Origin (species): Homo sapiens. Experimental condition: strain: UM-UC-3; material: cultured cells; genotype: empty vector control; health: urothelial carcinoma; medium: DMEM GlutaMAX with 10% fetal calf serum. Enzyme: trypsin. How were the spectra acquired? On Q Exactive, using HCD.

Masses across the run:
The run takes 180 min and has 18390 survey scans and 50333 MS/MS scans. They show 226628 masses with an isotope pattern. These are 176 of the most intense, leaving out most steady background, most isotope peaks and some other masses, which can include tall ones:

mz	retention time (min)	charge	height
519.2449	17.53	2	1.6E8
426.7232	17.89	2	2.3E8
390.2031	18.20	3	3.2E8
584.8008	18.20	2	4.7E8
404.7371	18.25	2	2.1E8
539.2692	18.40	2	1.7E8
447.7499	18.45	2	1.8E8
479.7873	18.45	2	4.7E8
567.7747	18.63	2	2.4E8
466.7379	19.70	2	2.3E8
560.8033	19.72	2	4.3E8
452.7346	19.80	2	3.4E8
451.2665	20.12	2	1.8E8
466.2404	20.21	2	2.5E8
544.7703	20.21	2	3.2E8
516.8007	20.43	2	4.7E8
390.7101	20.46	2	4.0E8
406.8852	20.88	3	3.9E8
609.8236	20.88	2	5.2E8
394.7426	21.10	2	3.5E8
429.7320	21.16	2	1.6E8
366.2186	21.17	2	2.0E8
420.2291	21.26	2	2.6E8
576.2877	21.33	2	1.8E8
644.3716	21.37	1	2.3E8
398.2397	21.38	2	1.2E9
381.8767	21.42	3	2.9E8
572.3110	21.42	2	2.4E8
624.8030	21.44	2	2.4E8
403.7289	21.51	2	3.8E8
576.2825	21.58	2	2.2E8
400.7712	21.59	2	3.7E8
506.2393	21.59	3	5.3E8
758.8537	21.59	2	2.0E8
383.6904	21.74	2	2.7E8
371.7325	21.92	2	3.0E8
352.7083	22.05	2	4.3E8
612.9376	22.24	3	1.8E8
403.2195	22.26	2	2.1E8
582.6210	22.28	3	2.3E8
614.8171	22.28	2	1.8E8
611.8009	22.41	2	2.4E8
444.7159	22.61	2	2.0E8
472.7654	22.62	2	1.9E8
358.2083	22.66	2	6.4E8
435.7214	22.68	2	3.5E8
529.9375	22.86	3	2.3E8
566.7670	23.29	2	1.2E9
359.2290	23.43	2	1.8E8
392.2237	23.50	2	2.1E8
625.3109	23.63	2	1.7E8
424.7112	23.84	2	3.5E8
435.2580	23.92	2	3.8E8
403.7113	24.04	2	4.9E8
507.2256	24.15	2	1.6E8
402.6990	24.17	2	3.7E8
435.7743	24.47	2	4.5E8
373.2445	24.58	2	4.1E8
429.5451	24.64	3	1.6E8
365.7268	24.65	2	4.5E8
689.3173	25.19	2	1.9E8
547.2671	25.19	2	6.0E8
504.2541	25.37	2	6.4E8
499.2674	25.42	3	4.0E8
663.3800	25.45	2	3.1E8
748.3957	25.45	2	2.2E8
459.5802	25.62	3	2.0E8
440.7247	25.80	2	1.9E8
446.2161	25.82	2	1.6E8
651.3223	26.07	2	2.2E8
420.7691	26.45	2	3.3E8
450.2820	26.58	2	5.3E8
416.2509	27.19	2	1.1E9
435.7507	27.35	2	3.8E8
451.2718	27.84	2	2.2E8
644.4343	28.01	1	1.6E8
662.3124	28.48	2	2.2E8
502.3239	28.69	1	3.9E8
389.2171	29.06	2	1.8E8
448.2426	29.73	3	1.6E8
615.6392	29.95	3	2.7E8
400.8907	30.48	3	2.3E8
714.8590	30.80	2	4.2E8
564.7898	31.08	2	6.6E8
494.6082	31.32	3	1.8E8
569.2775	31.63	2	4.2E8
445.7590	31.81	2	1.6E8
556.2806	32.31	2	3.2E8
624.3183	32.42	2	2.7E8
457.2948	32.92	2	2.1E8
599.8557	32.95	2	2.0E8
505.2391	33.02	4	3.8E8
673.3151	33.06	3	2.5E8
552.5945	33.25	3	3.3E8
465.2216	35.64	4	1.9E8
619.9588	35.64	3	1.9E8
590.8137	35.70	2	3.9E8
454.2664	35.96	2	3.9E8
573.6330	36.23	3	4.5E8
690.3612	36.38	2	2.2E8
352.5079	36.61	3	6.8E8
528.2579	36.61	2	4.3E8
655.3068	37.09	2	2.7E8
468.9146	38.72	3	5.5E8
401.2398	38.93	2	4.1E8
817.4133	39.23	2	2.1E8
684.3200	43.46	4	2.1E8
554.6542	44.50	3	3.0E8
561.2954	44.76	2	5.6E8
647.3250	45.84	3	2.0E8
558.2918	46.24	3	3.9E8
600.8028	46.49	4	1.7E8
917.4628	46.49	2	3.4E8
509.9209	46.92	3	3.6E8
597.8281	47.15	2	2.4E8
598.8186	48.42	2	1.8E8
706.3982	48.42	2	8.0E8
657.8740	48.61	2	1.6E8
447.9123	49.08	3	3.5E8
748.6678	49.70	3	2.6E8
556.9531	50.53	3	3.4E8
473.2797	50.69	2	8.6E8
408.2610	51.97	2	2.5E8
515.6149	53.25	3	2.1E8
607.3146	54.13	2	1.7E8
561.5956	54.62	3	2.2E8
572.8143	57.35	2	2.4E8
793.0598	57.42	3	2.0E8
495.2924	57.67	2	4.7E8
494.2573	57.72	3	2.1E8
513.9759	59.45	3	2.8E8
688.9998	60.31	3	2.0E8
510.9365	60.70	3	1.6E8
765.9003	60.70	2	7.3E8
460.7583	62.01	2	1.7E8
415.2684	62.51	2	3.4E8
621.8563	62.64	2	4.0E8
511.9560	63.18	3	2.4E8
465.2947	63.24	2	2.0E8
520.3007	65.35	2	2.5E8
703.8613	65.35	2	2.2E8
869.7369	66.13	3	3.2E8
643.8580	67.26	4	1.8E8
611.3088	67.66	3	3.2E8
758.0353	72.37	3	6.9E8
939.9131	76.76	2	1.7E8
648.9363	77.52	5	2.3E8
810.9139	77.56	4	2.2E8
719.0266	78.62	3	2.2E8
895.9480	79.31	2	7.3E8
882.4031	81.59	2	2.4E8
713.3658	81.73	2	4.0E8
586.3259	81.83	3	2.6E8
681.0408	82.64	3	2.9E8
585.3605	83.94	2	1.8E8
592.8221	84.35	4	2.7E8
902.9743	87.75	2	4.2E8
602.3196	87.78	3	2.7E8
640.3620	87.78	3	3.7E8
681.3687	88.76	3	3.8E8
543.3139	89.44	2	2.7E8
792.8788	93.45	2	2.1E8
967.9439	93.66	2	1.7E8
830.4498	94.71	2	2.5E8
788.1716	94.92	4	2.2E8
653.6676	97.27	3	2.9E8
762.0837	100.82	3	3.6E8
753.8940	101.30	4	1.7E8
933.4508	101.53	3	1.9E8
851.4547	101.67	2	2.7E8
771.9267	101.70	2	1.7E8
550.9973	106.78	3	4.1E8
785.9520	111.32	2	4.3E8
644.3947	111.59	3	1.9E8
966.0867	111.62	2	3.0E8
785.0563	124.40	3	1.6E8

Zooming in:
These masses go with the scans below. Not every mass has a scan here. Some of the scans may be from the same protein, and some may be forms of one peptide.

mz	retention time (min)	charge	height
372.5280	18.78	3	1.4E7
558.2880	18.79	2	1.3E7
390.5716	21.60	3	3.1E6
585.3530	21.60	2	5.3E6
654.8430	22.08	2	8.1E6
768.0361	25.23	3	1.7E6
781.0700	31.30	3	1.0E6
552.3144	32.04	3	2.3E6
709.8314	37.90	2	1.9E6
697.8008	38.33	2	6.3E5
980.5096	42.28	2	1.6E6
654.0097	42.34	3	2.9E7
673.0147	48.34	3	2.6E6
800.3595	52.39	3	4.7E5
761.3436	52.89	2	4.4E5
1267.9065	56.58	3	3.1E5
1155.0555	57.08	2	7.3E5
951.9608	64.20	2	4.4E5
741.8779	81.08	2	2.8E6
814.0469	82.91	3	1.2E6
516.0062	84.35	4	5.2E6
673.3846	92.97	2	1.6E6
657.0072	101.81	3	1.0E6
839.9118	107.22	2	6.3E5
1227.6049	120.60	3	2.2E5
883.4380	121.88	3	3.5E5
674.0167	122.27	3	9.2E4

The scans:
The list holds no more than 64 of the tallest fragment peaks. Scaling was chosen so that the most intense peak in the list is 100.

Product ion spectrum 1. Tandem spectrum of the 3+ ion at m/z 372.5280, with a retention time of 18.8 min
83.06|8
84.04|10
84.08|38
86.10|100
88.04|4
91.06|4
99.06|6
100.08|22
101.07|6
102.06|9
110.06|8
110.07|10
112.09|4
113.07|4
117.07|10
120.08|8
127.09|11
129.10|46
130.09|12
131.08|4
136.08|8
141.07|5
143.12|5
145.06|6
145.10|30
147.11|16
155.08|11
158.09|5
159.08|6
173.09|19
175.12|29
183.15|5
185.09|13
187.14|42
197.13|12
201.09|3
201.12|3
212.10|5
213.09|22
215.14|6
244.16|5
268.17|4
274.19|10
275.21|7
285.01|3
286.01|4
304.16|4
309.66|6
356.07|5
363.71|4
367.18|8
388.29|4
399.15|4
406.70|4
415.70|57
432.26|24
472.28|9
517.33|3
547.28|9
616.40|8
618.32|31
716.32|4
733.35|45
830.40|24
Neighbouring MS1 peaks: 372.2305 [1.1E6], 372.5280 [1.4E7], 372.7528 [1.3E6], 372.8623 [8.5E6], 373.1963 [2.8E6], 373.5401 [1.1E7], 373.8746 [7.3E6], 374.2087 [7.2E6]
Interpretation: ATLPDADKER (prob. 99%)
From: Alpha-actinin-1 (ACTN1, P12814)
Identified fragments:
mz,ion
84.04,Imm-E-H2O
84.08,Imm-K-NH3
86.10,Imm-L/I
88.04,Imm-D
102.06,Imm-E
112.09,Imm-R-NH3
145.10,a2
155.08,b2-H2O
158.09,y1-NH3
173.09,b2
175.12,y1
185.09,internal-PD-CO
187.14,internal-TL-CO
197.13,internal-TL-H2O
213.09,internal-PD
215.14,internal-TL
268.17,b3-H2O
304.16,y2
309.66,y5^2
367.18,y6^2
399.15,internal-PDAD
406.70,y7-H2O^2
415.70,y7^2
432.26,y3
547.28,y4
618.32,y5
716.32,y6-NH3
733.35,y6
830.40,y7

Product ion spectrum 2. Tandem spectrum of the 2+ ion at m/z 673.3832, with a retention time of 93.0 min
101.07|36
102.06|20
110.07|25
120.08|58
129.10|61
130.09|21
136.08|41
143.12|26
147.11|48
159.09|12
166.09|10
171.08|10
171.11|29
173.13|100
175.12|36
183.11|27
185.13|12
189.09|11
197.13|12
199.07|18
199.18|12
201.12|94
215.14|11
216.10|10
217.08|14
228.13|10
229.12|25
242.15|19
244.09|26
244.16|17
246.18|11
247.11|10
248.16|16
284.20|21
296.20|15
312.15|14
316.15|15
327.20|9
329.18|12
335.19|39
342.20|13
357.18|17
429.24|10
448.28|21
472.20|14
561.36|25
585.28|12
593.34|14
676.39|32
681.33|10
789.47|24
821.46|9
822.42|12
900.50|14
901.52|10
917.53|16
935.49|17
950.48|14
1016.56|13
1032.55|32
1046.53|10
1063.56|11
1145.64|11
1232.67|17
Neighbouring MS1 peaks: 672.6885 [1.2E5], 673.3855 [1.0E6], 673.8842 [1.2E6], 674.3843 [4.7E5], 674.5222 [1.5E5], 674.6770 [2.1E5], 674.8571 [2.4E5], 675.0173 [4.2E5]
Interpretation: ISLDQIDLLSTK (prob. 99%)
From: DNA primase large subunit (PRIM2, P49643)
Identified fragments:
mz,ion
101.07,Imm-Q
129.10,y1-H2O
130.09,y1-NH3
147.11,y1
171.08,internal-ST-H2O
173.13,a2
183.11,b2-H2O
189.09,internal-ST
201.12,b2
216.10,internal-DQ-CO
229.12,internal-LD
242.15,internal-QI
244.09,internal-DQ
248.16,y2
296.20,b3-H2O
316.15,internal-SLD
335.19,y3
342.20,internal-IDL
357.18,internal-LDQ
429.24,b4
448.28,y4
472.20,internal-DQID
561.36,y5
676.39,y6
789.47,y7
900.50,y8-NH3
917.53,y8
1032.55,y9
1145.64,y10
1232.67,y11

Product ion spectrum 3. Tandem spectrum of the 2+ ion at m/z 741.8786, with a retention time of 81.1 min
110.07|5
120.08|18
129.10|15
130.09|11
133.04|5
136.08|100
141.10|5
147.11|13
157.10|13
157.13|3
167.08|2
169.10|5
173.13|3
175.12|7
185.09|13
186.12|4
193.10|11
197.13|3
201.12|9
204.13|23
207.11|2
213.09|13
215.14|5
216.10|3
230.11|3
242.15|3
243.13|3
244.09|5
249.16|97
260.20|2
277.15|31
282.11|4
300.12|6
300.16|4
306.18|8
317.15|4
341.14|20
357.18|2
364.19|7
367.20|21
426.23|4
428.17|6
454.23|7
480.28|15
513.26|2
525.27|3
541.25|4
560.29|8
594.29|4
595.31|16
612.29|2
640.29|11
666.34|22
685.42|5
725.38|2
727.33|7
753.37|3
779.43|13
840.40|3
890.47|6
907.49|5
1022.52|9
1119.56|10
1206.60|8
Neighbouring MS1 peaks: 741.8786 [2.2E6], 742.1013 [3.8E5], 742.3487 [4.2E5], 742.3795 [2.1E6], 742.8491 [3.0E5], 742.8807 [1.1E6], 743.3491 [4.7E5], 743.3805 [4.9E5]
Interpretation: no reliable match

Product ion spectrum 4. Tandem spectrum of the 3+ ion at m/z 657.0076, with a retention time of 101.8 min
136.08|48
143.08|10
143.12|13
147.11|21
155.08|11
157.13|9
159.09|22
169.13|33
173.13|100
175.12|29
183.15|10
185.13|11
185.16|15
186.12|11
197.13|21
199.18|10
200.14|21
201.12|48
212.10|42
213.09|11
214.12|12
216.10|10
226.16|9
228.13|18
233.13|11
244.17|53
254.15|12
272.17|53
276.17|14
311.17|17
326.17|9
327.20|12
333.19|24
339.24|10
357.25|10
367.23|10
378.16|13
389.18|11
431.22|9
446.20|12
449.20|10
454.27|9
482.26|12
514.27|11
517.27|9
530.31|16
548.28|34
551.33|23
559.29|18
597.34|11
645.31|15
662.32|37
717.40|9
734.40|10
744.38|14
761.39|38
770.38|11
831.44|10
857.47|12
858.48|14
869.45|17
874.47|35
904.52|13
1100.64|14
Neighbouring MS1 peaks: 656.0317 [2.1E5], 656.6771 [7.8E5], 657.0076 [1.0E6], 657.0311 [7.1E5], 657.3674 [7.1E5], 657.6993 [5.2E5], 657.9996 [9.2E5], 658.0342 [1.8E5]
Interpretation: SLETSSYLNVLVNSQWK at M+1 (prob. 90%)
From: Actin filament-associated protein 1-like 2 (AFAP1L2, Q8N4X5)
Identified fragments:
mz,ion
136.08,Imm-Y
147.11,y1
159.09,Imm-W
173.13,a2
201.12,b2
327.20,internal-LNV
333.19,y2
662.32,y5
761.39,y6
874.47,y7

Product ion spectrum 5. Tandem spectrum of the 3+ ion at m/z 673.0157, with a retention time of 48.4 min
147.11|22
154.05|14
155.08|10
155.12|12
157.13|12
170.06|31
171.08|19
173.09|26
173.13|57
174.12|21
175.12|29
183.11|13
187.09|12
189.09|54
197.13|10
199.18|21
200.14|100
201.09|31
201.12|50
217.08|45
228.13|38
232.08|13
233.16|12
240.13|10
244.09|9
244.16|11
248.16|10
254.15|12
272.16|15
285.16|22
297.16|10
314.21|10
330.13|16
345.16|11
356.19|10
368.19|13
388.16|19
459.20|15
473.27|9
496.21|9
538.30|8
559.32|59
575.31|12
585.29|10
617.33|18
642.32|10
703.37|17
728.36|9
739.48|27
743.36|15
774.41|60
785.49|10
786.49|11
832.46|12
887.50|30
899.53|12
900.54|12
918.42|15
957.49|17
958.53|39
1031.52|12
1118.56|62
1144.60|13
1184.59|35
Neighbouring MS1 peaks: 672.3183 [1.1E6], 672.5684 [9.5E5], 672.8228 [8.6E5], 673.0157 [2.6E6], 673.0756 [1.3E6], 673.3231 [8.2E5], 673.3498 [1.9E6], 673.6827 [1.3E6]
Interpretation: (+57.02)-VQASLAANTFTITGHAETK (prob. 35%)
From: Transcription factor BTF3 (BTF3, P20290), if the peptide is right
Identified fragments:
mz,ion
147.11,y1
248.16,y2
285.16,b2
356.19,b3
538.30,b5-H2O
585.29,y5
642.32,y6
743.36,y7
957.49,y9

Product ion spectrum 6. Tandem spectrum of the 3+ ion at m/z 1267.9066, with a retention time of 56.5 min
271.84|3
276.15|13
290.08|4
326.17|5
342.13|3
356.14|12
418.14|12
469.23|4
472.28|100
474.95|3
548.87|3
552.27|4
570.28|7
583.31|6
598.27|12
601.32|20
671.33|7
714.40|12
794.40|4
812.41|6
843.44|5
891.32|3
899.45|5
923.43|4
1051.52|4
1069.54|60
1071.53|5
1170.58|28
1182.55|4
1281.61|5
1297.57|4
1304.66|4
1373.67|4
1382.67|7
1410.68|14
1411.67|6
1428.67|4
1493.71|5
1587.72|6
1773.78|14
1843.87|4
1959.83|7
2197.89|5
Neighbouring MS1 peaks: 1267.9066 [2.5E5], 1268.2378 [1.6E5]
Interpretation: EVTKGPAESPDEGITTTEGEGEC(+57.02)EQTPEELEPVEK (prob. 90%)
From: Microtubule-associated protein 1B (MAP1B, P46821)
Identified fragments:
mz,ion
276.15,y2
290.08,internal-EC(+57.02)
326.17,internal-EPV
342.13,internal-PDE
356.14,internal-PEE
418.14,internal-C(+57.02)EQ
469.23,internal-PEEL
472.28,y4
583.31,y5-H2O
598.27,internal-PEELE
601.32,y5
714.40,y6
794.40,b8-H2O
812.41,b8
843.44,y7
899.45,b9
1051.52,y9-H2O
1069.54,y9
1170.58,y10
1281.61,y11-NH3
1297.57,b13
1382.67,a14
1410.68,b14
1493.71,b15-H2O
1587.72,y13
1773.78,y15
1959.83,y17

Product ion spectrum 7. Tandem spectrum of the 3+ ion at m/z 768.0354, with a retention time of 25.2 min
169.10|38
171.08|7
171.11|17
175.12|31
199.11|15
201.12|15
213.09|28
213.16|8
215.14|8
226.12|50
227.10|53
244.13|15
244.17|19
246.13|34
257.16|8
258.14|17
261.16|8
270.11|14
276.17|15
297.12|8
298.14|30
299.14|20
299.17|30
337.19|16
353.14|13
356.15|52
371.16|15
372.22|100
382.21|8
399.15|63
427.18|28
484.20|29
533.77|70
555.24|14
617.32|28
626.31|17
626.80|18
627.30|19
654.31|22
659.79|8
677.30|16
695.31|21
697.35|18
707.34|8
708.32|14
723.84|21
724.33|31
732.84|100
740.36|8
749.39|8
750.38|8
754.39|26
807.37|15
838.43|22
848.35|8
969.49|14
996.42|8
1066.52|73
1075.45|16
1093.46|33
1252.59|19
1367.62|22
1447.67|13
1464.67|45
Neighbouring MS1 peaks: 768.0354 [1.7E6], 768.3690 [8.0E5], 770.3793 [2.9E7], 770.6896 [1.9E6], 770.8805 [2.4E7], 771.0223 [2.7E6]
Interpretation: APEEQGLLPN(+0.98)GEPSQHSSAPQK (prob. 99%)
From: Actin filament-associated protein 1-like 2 (AFAP1L2, Q8N4X5)
Identified fragments:
mz,ion
169.10,b2
171.11,internal-GL
199.11,internal-PE-CO
213.09,internal-PN(+0.98)
226.12,internal-PQ
227.10,internal-PE
257.16,y2-H2O
258.14,y2-NH3
270.11,internal-PN(+0.98)G
298.14,b3
299.17,internal-QGL
356.15,internal-PEE
371.16,internal-GEPS
372.22,y3
399.15,internal-PN(+0.98)GE
427.18,b4
484.20,internal-PEEQ
533.77,y10^2
555.24,b5
617.32,y6
626.80,y12^2
627.30,y12^2 M+1
654.31,internal-PEEQGL
707.34,b7-H2O
708.32,b7-NH3
723.84,y14-H2O^2
724.33,y14-NH3^2
732.84,y14^2
754.39,y7
838.43,b8
969.49,y9
1066.52,y10
1252.59,y12
1367.62,y13
1464.67,y14

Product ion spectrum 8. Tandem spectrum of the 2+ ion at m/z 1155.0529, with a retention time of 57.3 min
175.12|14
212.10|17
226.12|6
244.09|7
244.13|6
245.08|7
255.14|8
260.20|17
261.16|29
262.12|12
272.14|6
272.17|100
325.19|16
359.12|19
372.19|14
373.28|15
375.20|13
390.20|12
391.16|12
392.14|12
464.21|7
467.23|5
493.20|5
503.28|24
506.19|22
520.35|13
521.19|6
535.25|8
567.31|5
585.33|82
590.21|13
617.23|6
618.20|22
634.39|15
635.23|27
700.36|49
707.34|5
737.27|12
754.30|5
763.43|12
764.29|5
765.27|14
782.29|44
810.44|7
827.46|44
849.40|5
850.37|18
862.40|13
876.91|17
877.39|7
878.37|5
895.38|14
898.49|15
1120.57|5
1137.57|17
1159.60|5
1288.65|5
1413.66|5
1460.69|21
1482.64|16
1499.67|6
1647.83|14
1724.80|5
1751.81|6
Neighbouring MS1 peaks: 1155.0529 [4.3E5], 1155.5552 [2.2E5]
Interpretation: YGKDATNVGDEGGFAPNILENK (prob. 90%)
From: Alpha-enolase (ENO1, P06733)
Identified fragments:
mz,ion
244.09,internal-EGG
244.13,y2-NH3
261.16,y2
262.12,internal-GGF
325.19,internal-PNI
359.12,internal-GDEG
372.19,y3-H2O
390.20,y3
391.16,internal-EGGF
464.21,b4
503.28,y4
535.25,b5
567.31,internal-PNILE
810.44,y7-NH3
827.46,y7
849.40,b8
898.49,y8
1159.60,y11
1288.65,y12
1460.69,y14
1482.64,b15

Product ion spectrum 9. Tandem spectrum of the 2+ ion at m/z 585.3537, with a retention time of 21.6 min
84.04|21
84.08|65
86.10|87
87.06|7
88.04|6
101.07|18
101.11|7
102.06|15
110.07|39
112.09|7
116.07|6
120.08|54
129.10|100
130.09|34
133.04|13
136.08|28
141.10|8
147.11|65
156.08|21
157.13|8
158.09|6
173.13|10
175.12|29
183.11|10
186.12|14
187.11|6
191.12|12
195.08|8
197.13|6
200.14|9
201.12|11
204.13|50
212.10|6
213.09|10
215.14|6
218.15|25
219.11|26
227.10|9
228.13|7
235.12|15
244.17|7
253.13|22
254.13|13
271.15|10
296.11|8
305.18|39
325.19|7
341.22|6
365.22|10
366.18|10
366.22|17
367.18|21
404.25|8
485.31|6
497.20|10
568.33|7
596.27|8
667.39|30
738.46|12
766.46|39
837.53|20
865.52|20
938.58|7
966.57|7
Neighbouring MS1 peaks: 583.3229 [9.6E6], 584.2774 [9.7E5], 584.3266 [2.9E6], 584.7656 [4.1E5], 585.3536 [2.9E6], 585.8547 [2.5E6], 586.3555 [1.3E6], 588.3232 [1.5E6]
Interpretation: NRPLSVVVTGK (prob. 99%)
From: Actin filament-associated protein 1-like 2 (AFAP1L2, Q8N4X5)
Identified fragments:
mz,ion
84.08,Imm-K-NH3
86.10,Imm-L/I
87.06,a1
101.11,Imm-K
112.09,Imm-R-NH3
129.10,y1-H2O
130.09,y1-NH3
147.11,y1
186.12,y2-H2O
187.11,y2-NH3
204.13,y2
254.13,b2-NH3
271.15,b2
305.18,y3
325.19,b6-H2O^2
404.25,y4
485.31,y5-H2O
667.39,b6
738.46,a7
766.46,b7
837.53,a8
865.52,b8
938.58,a9
966.57,b9

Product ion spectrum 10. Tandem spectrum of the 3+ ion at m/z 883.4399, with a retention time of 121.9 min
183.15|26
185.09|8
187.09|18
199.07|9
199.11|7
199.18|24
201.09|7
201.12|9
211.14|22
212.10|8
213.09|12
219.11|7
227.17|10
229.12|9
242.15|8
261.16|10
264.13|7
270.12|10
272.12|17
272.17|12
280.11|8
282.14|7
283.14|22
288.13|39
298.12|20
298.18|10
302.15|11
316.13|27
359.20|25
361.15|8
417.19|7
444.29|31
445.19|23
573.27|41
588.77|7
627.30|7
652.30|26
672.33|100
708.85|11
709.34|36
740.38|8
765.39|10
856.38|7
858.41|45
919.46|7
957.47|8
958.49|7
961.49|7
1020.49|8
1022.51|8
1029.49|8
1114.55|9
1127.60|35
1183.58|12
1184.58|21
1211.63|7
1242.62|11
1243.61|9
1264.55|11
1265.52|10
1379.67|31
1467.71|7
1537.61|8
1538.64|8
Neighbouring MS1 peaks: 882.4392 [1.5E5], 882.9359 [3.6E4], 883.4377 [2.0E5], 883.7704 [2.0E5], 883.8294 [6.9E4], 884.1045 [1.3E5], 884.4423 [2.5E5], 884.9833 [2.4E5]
Interpretation: EWFATFLFVQHDGLVWPSEPSR (prob. 90%)
From: Arf-GAP with Rho-GAP domain, ANK repeat and PH domain-containing protein 1 (ARAP1, Q96P48)
Identified fragments:
mz,ion
288.13,a2
298.12,b2-H2O
316.13,b2
359.20,y3
445.19,b3-H2O
672.33,y6
858.41,y7
957.47,y8
1127.60,y10
1242.62,y11
1379.67,y12

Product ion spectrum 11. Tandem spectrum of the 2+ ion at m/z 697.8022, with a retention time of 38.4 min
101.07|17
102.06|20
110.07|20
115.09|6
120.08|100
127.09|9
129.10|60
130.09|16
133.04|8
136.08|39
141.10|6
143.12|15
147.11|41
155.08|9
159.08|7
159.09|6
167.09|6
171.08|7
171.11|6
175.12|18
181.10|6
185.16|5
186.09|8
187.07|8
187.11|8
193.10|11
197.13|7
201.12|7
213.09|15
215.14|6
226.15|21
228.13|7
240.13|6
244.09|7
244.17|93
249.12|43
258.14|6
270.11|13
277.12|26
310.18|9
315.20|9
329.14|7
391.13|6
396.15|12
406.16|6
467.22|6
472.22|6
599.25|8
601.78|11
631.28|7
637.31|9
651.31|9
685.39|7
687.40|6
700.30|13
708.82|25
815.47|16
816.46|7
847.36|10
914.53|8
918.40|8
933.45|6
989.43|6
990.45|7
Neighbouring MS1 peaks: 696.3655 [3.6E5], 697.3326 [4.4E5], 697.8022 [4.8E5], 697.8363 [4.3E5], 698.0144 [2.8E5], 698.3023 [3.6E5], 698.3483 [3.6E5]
Interpretation: FEEAAFTC(+57.02)EYK (prob. 99%)
From: DNA ligase 1 (LIG1, P18858)
Identified fragments:
mz,ion
102.06,Imm-E
120.08,Imm-F
129.10,y1-H2O
130.09,y1-NH3
133.04,Imm-C(cam)
136.08,Imm-Y
147.11,y1
249.12,a2
277.12,b2
310.18,y2
391.13,internal-TC(+57.02)E
406.16,b3
599.25,y4
700.30,y5
847.36,y6
918.40,y7
989.43,y8

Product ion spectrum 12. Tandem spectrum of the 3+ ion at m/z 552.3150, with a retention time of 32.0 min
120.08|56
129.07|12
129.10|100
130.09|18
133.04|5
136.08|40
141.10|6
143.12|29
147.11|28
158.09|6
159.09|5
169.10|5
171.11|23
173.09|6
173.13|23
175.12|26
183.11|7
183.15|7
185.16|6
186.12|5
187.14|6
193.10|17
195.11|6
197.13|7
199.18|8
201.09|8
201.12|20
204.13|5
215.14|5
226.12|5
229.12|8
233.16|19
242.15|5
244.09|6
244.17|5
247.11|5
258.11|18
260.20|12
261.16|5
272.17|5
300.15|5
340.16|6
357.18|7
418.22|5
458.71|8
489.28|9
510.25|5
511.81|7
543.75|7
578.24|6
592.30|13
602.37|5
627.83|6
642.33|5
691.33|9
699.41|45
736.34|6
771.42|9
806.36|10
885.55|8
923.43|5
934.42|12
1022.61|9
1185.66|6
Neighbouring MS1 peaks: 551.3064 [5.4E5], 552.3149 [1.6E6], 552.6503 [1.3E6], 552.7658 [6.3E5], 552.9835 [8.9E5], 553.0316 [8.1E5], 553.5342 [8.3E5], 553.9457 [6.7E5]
Interpretation: IGAEVYHNLK(+57.02)NVIK (prob. 65%) or IGAEVYH(+57.02)NLKNVIK (prob. 5%)
These differ only in where the modification sits.
From: Alpha-enolase (ENO1, P06733), if the peptide is right
Identified fragments for the leading candidate:
mz,ion
129.10,y1-H2O
130.09,y1-NH3
136.08,Imm-Y
143.12,a2
147.11,y1
171.11,b2
242.15,b3
258.11,internal-GAE
260.20,y2
300.15,internal-AEV
357.18,internal-GAEV
511.81,y8^2
771.42,y13^2
885.55,y7
1022.61,y8
1185.66,y9

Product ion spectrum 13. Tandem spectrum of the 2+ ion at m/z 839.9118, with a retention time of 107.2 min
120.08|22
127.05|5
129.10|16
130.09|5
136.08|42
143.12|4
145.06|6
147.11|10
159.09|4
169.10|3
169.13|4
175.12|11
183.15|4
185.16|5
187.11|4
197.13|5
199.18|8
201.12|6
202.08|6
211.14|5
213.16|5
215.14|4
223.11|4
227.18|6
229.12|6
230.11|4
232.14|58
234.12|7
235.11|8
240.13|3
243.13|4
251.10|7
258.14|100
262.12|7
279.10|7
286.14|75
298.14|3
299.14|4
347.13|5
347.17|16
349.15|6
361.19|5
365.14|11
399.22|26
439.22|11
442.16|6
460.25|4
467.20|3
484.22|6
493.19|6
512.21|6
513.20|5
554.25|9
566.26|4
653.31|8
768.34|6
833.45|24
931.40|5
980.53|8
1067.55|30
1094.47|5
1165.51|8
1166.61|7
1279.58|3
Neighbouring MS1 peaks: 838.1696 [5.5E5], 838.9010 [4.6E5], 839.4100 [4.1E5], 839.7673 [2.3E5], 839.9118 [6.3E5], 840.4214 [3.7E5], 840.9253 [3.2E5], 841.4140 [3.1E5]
Interpretation: YSDFVVH(+57.02)EIGKDGR (prob. 25%) or YSDFVVHEIGK(+57.02)DGR (prob. 10%)
These differ only in where the modification sits.
From: Pseudouridylate synthase 7 homolog (PUS7, Q96PZ0), if the peptide is right
Identified fragments for the leading candidate:
mz,ion
120.08,Imm-F
136.08,Imm-Y
175.12,y1
223.11,a2
232.14,y2
251.10,b2
347.17,y3
513.20,b4
1067.55,y9
1166.61,y10

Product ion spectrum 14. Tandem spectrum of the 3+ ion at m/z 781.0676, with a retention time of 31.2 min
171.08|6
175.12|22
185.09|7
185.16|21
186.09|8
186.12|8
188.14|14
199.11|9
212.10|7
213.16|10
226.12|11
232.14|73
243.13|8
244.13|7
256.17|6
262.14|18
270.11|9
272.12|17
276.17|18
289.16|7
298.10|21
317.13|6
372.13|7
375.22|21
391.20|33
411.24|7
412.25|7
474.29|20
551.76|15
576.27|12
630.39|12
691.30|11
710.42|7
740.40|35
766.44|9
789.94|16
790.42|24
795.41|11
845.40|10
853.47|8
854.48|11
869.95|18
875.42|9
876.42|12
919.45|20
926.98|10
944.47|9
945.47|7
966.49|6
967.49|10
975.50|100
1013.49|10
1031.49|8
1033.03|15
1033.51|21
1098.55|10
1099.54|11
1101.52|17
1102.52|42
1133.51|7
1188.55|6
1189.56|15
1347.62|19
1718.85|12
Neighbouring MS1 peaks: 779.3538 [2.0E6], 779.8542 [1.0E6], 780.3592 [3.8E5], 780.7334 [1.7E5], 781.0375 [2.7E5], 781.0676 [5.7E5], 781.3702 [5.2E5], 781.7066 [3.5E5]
Interpretation: no reliable match
Part of the spectrum fits: VLGTSPEAIDSAENR (2+), giving y1 175.12, b2 213.16, y2 289.16, y5 576.27, y6 691.30, y8 875.42, y10 1101.52, y11 1188.55

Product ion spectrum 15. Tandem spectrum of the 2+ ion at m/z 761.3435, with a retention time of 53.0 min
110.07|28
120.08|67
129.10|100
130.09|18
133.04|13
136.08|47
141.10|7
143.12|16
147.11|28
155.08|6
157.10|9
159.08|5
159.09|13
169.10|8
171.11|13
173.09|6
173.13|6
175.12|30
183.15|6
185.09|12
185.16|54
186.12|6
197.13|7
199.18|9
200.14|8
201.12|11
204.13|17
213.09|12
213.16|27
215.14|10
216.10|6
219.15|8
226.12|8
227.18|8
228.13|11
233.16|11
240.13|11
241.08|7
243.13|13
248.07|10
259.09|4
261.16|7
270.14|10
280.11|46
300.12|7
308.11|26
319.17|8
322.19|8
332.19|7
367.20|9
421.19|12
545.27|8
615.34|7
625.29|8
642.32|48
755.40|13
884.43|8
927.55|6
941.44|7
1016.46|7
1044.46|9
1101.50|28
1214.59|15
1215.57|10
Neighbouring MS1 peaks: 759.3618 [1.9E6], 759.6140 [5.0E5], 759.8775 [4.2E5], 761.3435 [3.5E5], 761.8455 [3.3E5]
Interpretation: C(+57.02)FLGC(+57.02)ELPPEGSR (prob. 99%)
From: Endothelial protein C receptor (PROCR, Q9UNN8)
Identified fragments:
mz,ion
120.08,Imm-F
133.04,a1
175.12,y1
280.11,a2
308.11,b2
319.17,y3
421.19,b3
545.27,y5
625.29,y6-NH3
642.32,y6
755.40,y7
884.43,y8
1044.46,y9
1101.50,y10
1214.59,y11

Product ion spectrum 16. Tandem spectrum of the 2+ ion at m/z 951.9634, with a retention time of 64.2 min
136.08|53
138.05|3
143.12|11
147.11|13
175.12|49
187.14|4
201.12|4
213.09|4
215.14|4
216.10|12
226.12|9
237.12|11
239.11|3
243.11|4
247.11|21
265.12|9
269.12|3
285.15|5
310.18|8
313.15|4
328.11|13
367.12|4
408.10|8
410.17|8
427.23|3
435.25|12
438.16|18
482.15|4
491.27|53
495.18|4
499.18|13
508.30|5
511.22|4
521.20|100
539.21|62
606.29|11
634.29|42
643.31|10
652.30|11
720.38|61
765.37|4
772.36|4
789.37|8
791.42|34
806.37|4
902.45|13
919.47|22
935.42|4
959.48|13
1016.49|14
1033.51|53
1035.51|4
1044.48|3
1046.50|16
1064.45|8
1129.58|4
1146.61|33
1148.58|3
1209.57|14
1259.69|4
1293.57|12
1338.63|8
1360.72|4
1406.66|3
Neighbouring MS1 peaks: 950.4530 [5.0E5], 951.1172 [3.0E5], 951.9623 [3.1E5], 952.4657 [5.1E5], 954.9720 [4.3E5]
Interpretation: not identified

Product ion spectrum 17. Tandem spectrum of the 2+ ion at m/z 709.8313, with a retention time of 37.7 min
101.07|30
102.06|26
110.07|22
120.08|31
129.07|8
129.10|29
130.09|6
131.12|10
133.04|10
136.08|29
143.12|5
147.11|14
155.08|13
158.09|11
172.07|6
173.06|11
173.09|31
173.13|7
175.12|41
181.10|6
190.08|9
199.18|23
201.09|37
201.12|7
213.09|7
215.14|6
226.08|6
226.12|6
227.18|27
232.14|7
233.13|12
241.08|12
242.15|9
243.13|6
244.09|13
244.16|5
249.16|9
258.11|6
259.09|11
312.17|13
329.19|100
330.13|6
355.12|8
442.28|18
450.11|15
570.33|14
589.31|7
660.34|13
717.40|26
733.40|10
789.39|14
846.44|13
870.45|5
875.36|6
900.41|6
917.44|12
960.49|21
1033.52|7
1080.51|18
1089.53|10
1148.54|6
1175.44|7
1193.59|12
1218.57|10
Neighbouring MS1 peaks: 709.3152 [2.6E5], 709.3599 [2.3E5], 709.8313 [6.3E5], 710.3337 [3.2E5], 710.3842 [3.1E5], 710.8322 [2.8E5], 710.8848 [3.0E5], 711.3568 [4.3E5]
Interpretation: AEEENEFQIPGR (prob. 99%)
From: Spartin (SPART, Q8N0X7)
Identified fragments:
mz,ion
101.07,Imm-Q
102.06,Imm-E
120.08,Imm-F
155.08,internal-PG
158.09,y1-NH3
173.09,a2
175.12,y1
201.09,b2
226.08,internal-EN-H2O
232.14,y2
241.08,internal-EE-H2O
242.15,internal-QI
244.09,internal-EN
259.09,internal-EE
312.17,y3-NH3
329.19,y3
330.13,b3
442.28,y4
570.33,y5
717.40,y6
846.44,y7
960.49,y8
1089.53,y9
1218.57,y10

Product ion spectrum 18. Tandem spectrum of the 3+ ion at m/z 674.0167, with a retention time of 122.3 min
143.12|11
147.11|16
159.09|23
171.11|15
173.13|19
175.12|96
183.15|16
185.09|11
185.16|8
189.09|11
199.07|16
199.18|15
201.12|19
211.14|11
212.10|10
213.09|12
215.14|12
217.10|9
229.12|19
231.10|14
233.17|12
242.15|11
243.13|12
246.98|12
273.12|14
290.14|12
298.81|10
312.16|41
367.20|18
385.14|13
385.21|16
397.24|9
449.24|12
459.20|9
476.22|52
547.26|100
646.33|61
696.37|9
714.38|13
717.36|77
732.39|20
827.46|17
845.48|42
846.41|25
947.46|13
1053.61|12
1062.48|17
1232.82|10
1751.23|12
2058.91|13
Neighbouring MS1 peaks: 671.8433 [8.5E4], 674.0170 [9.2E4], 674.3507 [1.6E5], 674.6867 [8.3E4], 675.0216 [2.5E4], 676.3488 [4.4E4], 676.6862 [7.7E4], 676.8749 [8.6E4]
Interpretation: LPSVTSFILDTEAVAWDR (prob. 99%)
From: DNA ligase 1 (LIG1, P18858)
Identified fragments:
mz,ion
143.12,internal-AV-CO
159.09,Imm-W
171.11,internal-AV
173.13,internal-VT-CO
175.12,y1
183.15,a2
185.09,internal-PS
189.09,internal-TS
201.12,internal-VT
211.14,b2
213.09,internal-TE-H2O
229.12,internal-LD
231.10,internal-TE
242.15,internal-AVA
273.12,y2-NH3
290.14,y2
385.21,internal-PSVT
397.24,b4
449.24,internal-TSFI
459.20,y3-NH3
476.22,y3
547.26,y4
646.33,y5
714.38,b7-H2O
717.36,y6
732.39,b7
827.46,b8-H2O
845.48,b8
846.41,y7
947.46,y8
1062.48,y9

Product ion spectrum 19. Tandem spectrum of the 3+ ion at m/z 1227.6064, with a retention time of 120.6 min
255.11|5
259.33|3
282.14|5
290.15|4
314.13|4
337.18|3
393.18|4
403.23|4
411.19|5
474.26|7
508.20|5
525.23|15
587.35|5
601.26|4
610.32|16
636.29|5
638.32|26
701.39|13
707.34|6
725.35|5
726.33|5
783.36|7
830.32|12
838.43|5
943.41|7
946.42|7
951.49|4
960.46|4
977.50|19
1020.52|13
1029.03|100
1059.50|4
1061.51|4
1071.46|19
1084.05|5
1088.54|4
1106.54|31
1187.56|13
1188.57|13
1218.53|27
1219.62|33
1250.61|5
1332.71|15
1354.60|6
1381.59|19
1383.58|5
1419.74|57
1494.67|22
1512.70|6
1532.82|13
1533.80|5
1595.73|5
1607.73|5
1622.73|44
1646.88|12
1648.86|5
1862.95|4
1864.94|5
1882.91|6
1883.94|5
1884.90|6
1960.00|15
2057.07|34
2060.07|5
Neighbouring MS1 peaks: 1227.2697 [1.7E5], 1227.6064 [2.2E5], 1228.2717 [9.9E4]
Interpretation: NASYPHC(+57.02)LQFYLQPPSENISLIEFENLAIDR at M+2 (prob. 99%)
From: DNA primase large subunit (PRIM2, P49643)
Identified fragments:
mz,ion
255.11,b3-H2O
282.14,internal-PPS
290.15,y2
314.13,internal-PSE
403.23,y3
411.19,internal-PPSE
474.26,y4
525.23,internal-PPSEN
587.35,y5
601.26,b10-NH3^2
610.32,y10^2
636.29,internal-PHC(+57.02)LQ
638.32,internal-PPSENI
701.39,y6
783.36,internal-PHC(+57.02)LQF
830.32,b7
943.41,b8
960.46,y8-NH3
977.50,y8
1020.52,y18-NH3^2
1029.03,y18^2
1071.46,b9
1084.05,y19-H2O^2
1088.54,y9-H2O
1106.54,y9
1218.53,b10
1219.62,y10
1332.71,y11
1381.59,b11
1419.74,y12
1494.67,b12
1532.82,y13
1622.73,b13
1646.88,y14
1862.95,y16
1960.00,y17
2057.07,y18

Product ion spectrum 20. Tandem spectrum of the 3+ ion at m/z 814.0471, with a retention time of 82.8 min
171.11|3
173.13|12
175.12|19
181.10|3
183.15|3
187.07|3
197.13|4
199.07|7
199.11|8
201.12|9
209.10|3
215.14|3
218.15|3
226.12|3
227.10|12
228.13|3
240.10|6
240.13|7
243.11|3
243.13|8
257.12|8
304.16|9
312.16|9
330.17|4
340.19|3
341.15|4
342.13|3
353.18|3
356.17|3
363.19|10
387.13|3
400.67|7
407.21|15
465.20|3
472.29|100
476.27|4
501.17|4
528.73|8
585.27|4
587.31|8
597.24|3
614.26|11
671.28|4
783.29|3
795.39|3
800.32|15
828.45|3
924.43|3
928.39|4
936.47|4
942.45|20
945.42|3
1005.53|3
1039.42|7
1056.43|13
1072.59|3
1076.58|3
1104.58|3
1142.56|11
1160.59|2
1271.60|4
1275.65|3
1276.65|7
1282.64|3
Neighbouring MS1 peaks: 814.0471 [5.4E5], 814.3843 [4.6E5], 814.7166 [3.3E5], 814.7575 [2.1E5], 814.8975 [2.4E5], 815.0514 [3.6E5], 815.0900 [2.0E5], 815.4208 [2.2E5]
Interpretation: C(+57.02)PENLGEQQLESLEPEDPSLR (prob. 99%)
From: Actin filament-associated protein 1-like 2 (AFAP1L2, Q8N4X5)
Identified fragments:
mz,ion
171.11,internal-LG
173.13,internal-SL-CO
175.12,y1
187.07,internal-GE
199.11,internal-PE-CO
201.12,internal-SL
215.14,internal-LE-CO
227.10,internal-PE
228.13,y4-NH3^2
243.13,internal-LE
257.12,internal-QQ
312.16,internal-LES-H2O
330.17,internal-LES
340.19,internal-LEP
341.15,internal-PEN
342.13,internal-PED
387.13,b3
407.21,y7^2
472.29,y4
501.17,b4
587.31,y5
597.24,b5-NH3
614.26,b5
671.28,b6
783.29,b7-NH3
795.39,y7-H2O
800.32,b7
924.43,y8-H2O
928.39,b8
942.45,y8
1039.42,b9-NH3
1056.43,b9
1142.56,y10
1271.60,y11

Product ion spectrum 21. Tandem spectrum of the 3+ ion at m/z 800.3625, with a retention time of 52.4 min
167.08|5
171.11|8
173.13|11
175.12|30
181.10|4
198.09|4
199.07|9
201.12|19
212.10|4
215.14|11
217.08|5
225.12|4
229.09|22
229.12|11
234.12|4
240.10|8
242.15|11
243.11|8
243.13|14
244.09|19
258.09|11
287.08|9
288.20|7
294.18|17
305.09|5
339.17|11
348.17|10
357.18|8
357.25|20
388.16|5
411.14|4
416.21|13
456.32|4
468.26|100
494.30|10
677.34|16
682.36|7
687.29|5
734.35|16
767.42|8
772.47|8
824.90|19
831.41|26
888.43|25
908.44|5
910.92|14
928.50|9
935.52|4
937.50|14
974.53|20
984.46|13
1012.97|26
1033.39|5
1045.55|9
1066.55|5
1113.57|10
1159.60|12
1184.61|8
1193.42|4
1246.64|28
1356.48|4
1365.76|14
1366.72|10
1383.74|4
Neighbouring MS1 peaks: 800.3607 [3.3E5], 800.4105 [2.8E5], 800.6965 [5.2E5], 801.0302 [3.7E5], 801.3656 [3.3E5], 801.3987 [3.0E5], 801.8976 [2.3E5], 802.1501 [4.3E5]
Interpretation: VEQNSEPC(+57.02)AGSSSESDLQTVFK (prob. 90%)
From: Putative E3 ubiquitin-protein ligase UBR7 (UBR7, Q8N806)
Identified fragments:
mz,ion
201.12,a2
229.12,b2
294.18,y2
339.17,b3-H2O
357.18,b3
494.30,y4
687.29,b6
937.50,y8
1066.55,y9

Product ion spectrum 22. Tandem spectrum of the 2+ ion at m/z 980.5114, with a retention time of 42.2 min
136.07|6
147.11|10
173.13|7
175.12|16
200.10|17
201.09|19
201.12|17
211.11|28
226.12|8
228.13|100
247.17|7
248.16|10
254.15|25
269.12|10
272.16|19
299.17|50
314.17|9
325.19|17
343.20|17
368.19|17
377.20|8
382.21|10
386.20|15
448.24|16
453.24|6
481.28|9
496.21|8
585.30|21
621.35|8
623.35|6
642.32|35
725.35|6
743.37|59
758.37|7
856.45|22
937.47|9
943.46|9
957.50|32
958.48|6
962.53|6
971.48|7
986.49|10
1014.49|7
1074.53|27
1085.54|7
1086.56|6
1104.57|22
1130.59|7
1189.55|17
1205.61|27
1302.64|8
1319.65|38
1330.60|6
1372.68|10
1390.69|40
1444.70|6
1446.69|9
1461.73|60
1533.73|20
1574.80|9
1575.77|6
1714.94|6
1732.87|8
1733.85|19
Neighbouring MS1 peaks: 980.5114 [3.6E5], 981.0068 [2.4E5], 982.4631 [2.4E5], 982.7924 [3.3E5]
Interpretation: VQASLAANTFTITGHAETK (prob. 99%)
From: Transcription factor BTF3 (BTF3, P20290)
Identified fragments:
mz,ion
147.11,y1
173.13,internal-SL-CO
200.10,internal-QA
201.09,internal-AE
201.12,internal-SL
211.11,b2-NH3
228.13,b2
248.16,y2
254.15,internal-ASL-H2O
272.16,internal-ASL
299.17,b3
343.20,internal-ASLA
368.19,b4-H2O
377.20,y3
386.20,b4
448.24,y4
481.28,b5-H2O
585.30,y5
623.35,b7-H2O
642.32,y6
725.35,y7-H2O
743.37,y7
856.45,b9
957.50,y9
986.49,b10-NH3
1086.56,b11-H2O
1104.57,b11
1205.61,y11
1302.64,y12-NH3
1319.65,y12
1372.68,y13-H2O
1390.69,y13
1444.70,y14-NH3
1461.73,y14
1574.80,y15
1732.87,y17

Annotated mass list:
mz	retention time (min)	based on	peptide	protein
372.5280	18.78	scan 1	ATLPDADKER	ACTN1
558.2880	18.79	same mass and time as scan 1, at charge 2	ATLPDADKER	ACTN1
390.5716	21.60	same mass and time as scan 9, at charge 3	NRPLSVVVTGK	AFAP1L2
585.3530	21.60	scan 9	NRPLSVVVTGK	AFAP1L2
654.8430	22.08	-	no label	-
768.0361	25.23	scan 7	APEEQGLLPN(+0.98)GEPSQHSSAPQK	AFAP1L2
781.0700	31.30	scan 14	no label	-
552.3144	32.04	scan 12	IGAEVYHNLK(+57.02)NVIK (uncertain)	ENO1, if the peptide is right
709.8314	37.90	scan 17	AEEENEFQIPGR	SPART
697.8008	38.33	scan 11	FEEAAFTC(+57.02)EYK	LIG1
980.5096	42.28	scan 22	VQASLAANTFTITGHAETK	BTF3
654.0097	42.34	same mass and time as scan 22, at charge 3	VQASLAANTFTITGHAETK	BTF3
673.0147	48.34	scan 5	(+57.02)-VQASLAANTFTITGHAETK (only a guess)	BTF3, if the peptide is right
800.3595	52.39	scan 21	VEQNSEPC(+57.02)AGSSSESDLQTVFK	UBR7
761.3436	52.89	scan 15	C(+57.02)FLGC(+57.02)ELPPEGSR	PROCR
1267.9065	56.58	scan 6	EVTKGPAESPDEGITTTEGEGEC(+57.02)EQTPEELEPVEK	MAP1B
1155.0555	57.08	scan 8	YGKDATNVGDEGGFAPNILENK	ENO1
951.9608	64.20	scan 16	no label	-
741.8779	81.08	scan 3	no label	-
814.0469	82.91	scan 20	C(+57.02)PENLGEQQLESLEPEDPSLR	AFAP1L2
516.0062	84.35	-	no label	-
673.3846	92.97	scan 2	ISLDQIDLLSTK	PRIM2
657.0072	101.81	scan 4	SLETSSYLNVLVNSQWK at M+1	AFAP1L2
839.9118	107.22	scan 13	YSDFVVH(+57.02)EIGKDGR (only a guess)	PUS7, if the peptide is right
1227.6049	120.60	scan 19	NASYPHC(+57.02)LQFYLQPPSENISLIEFENLAIDR at M+2	PRIM2
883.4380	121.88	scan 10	EWFATFLFVQHDGLVWPSEPSR	ARAP1
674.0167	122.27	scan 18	LPSVTSFILDTEAVAWDR	LIG1

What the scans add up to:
- Scans 2 and 19: 2 peptides of DNA primase large subunit (PRIM2, P49643). These scans cover residues 19-49 and 271-282 of its 509 residues.
- Scans 4, 7, 9 and 20: 4 peptides of Actin filament-associated protein 1-like 2 (AFAP1L2, Q8N4X5). These scans cover residues 74-95, 353-369, 589-609 and 792-802 of its 818 residues.
- Scans 11 and 18: 2 peptides of DNA ligase 1 (LIG1, P18858). These scans cover residues 558-568 and 610-627 of its 919 residues.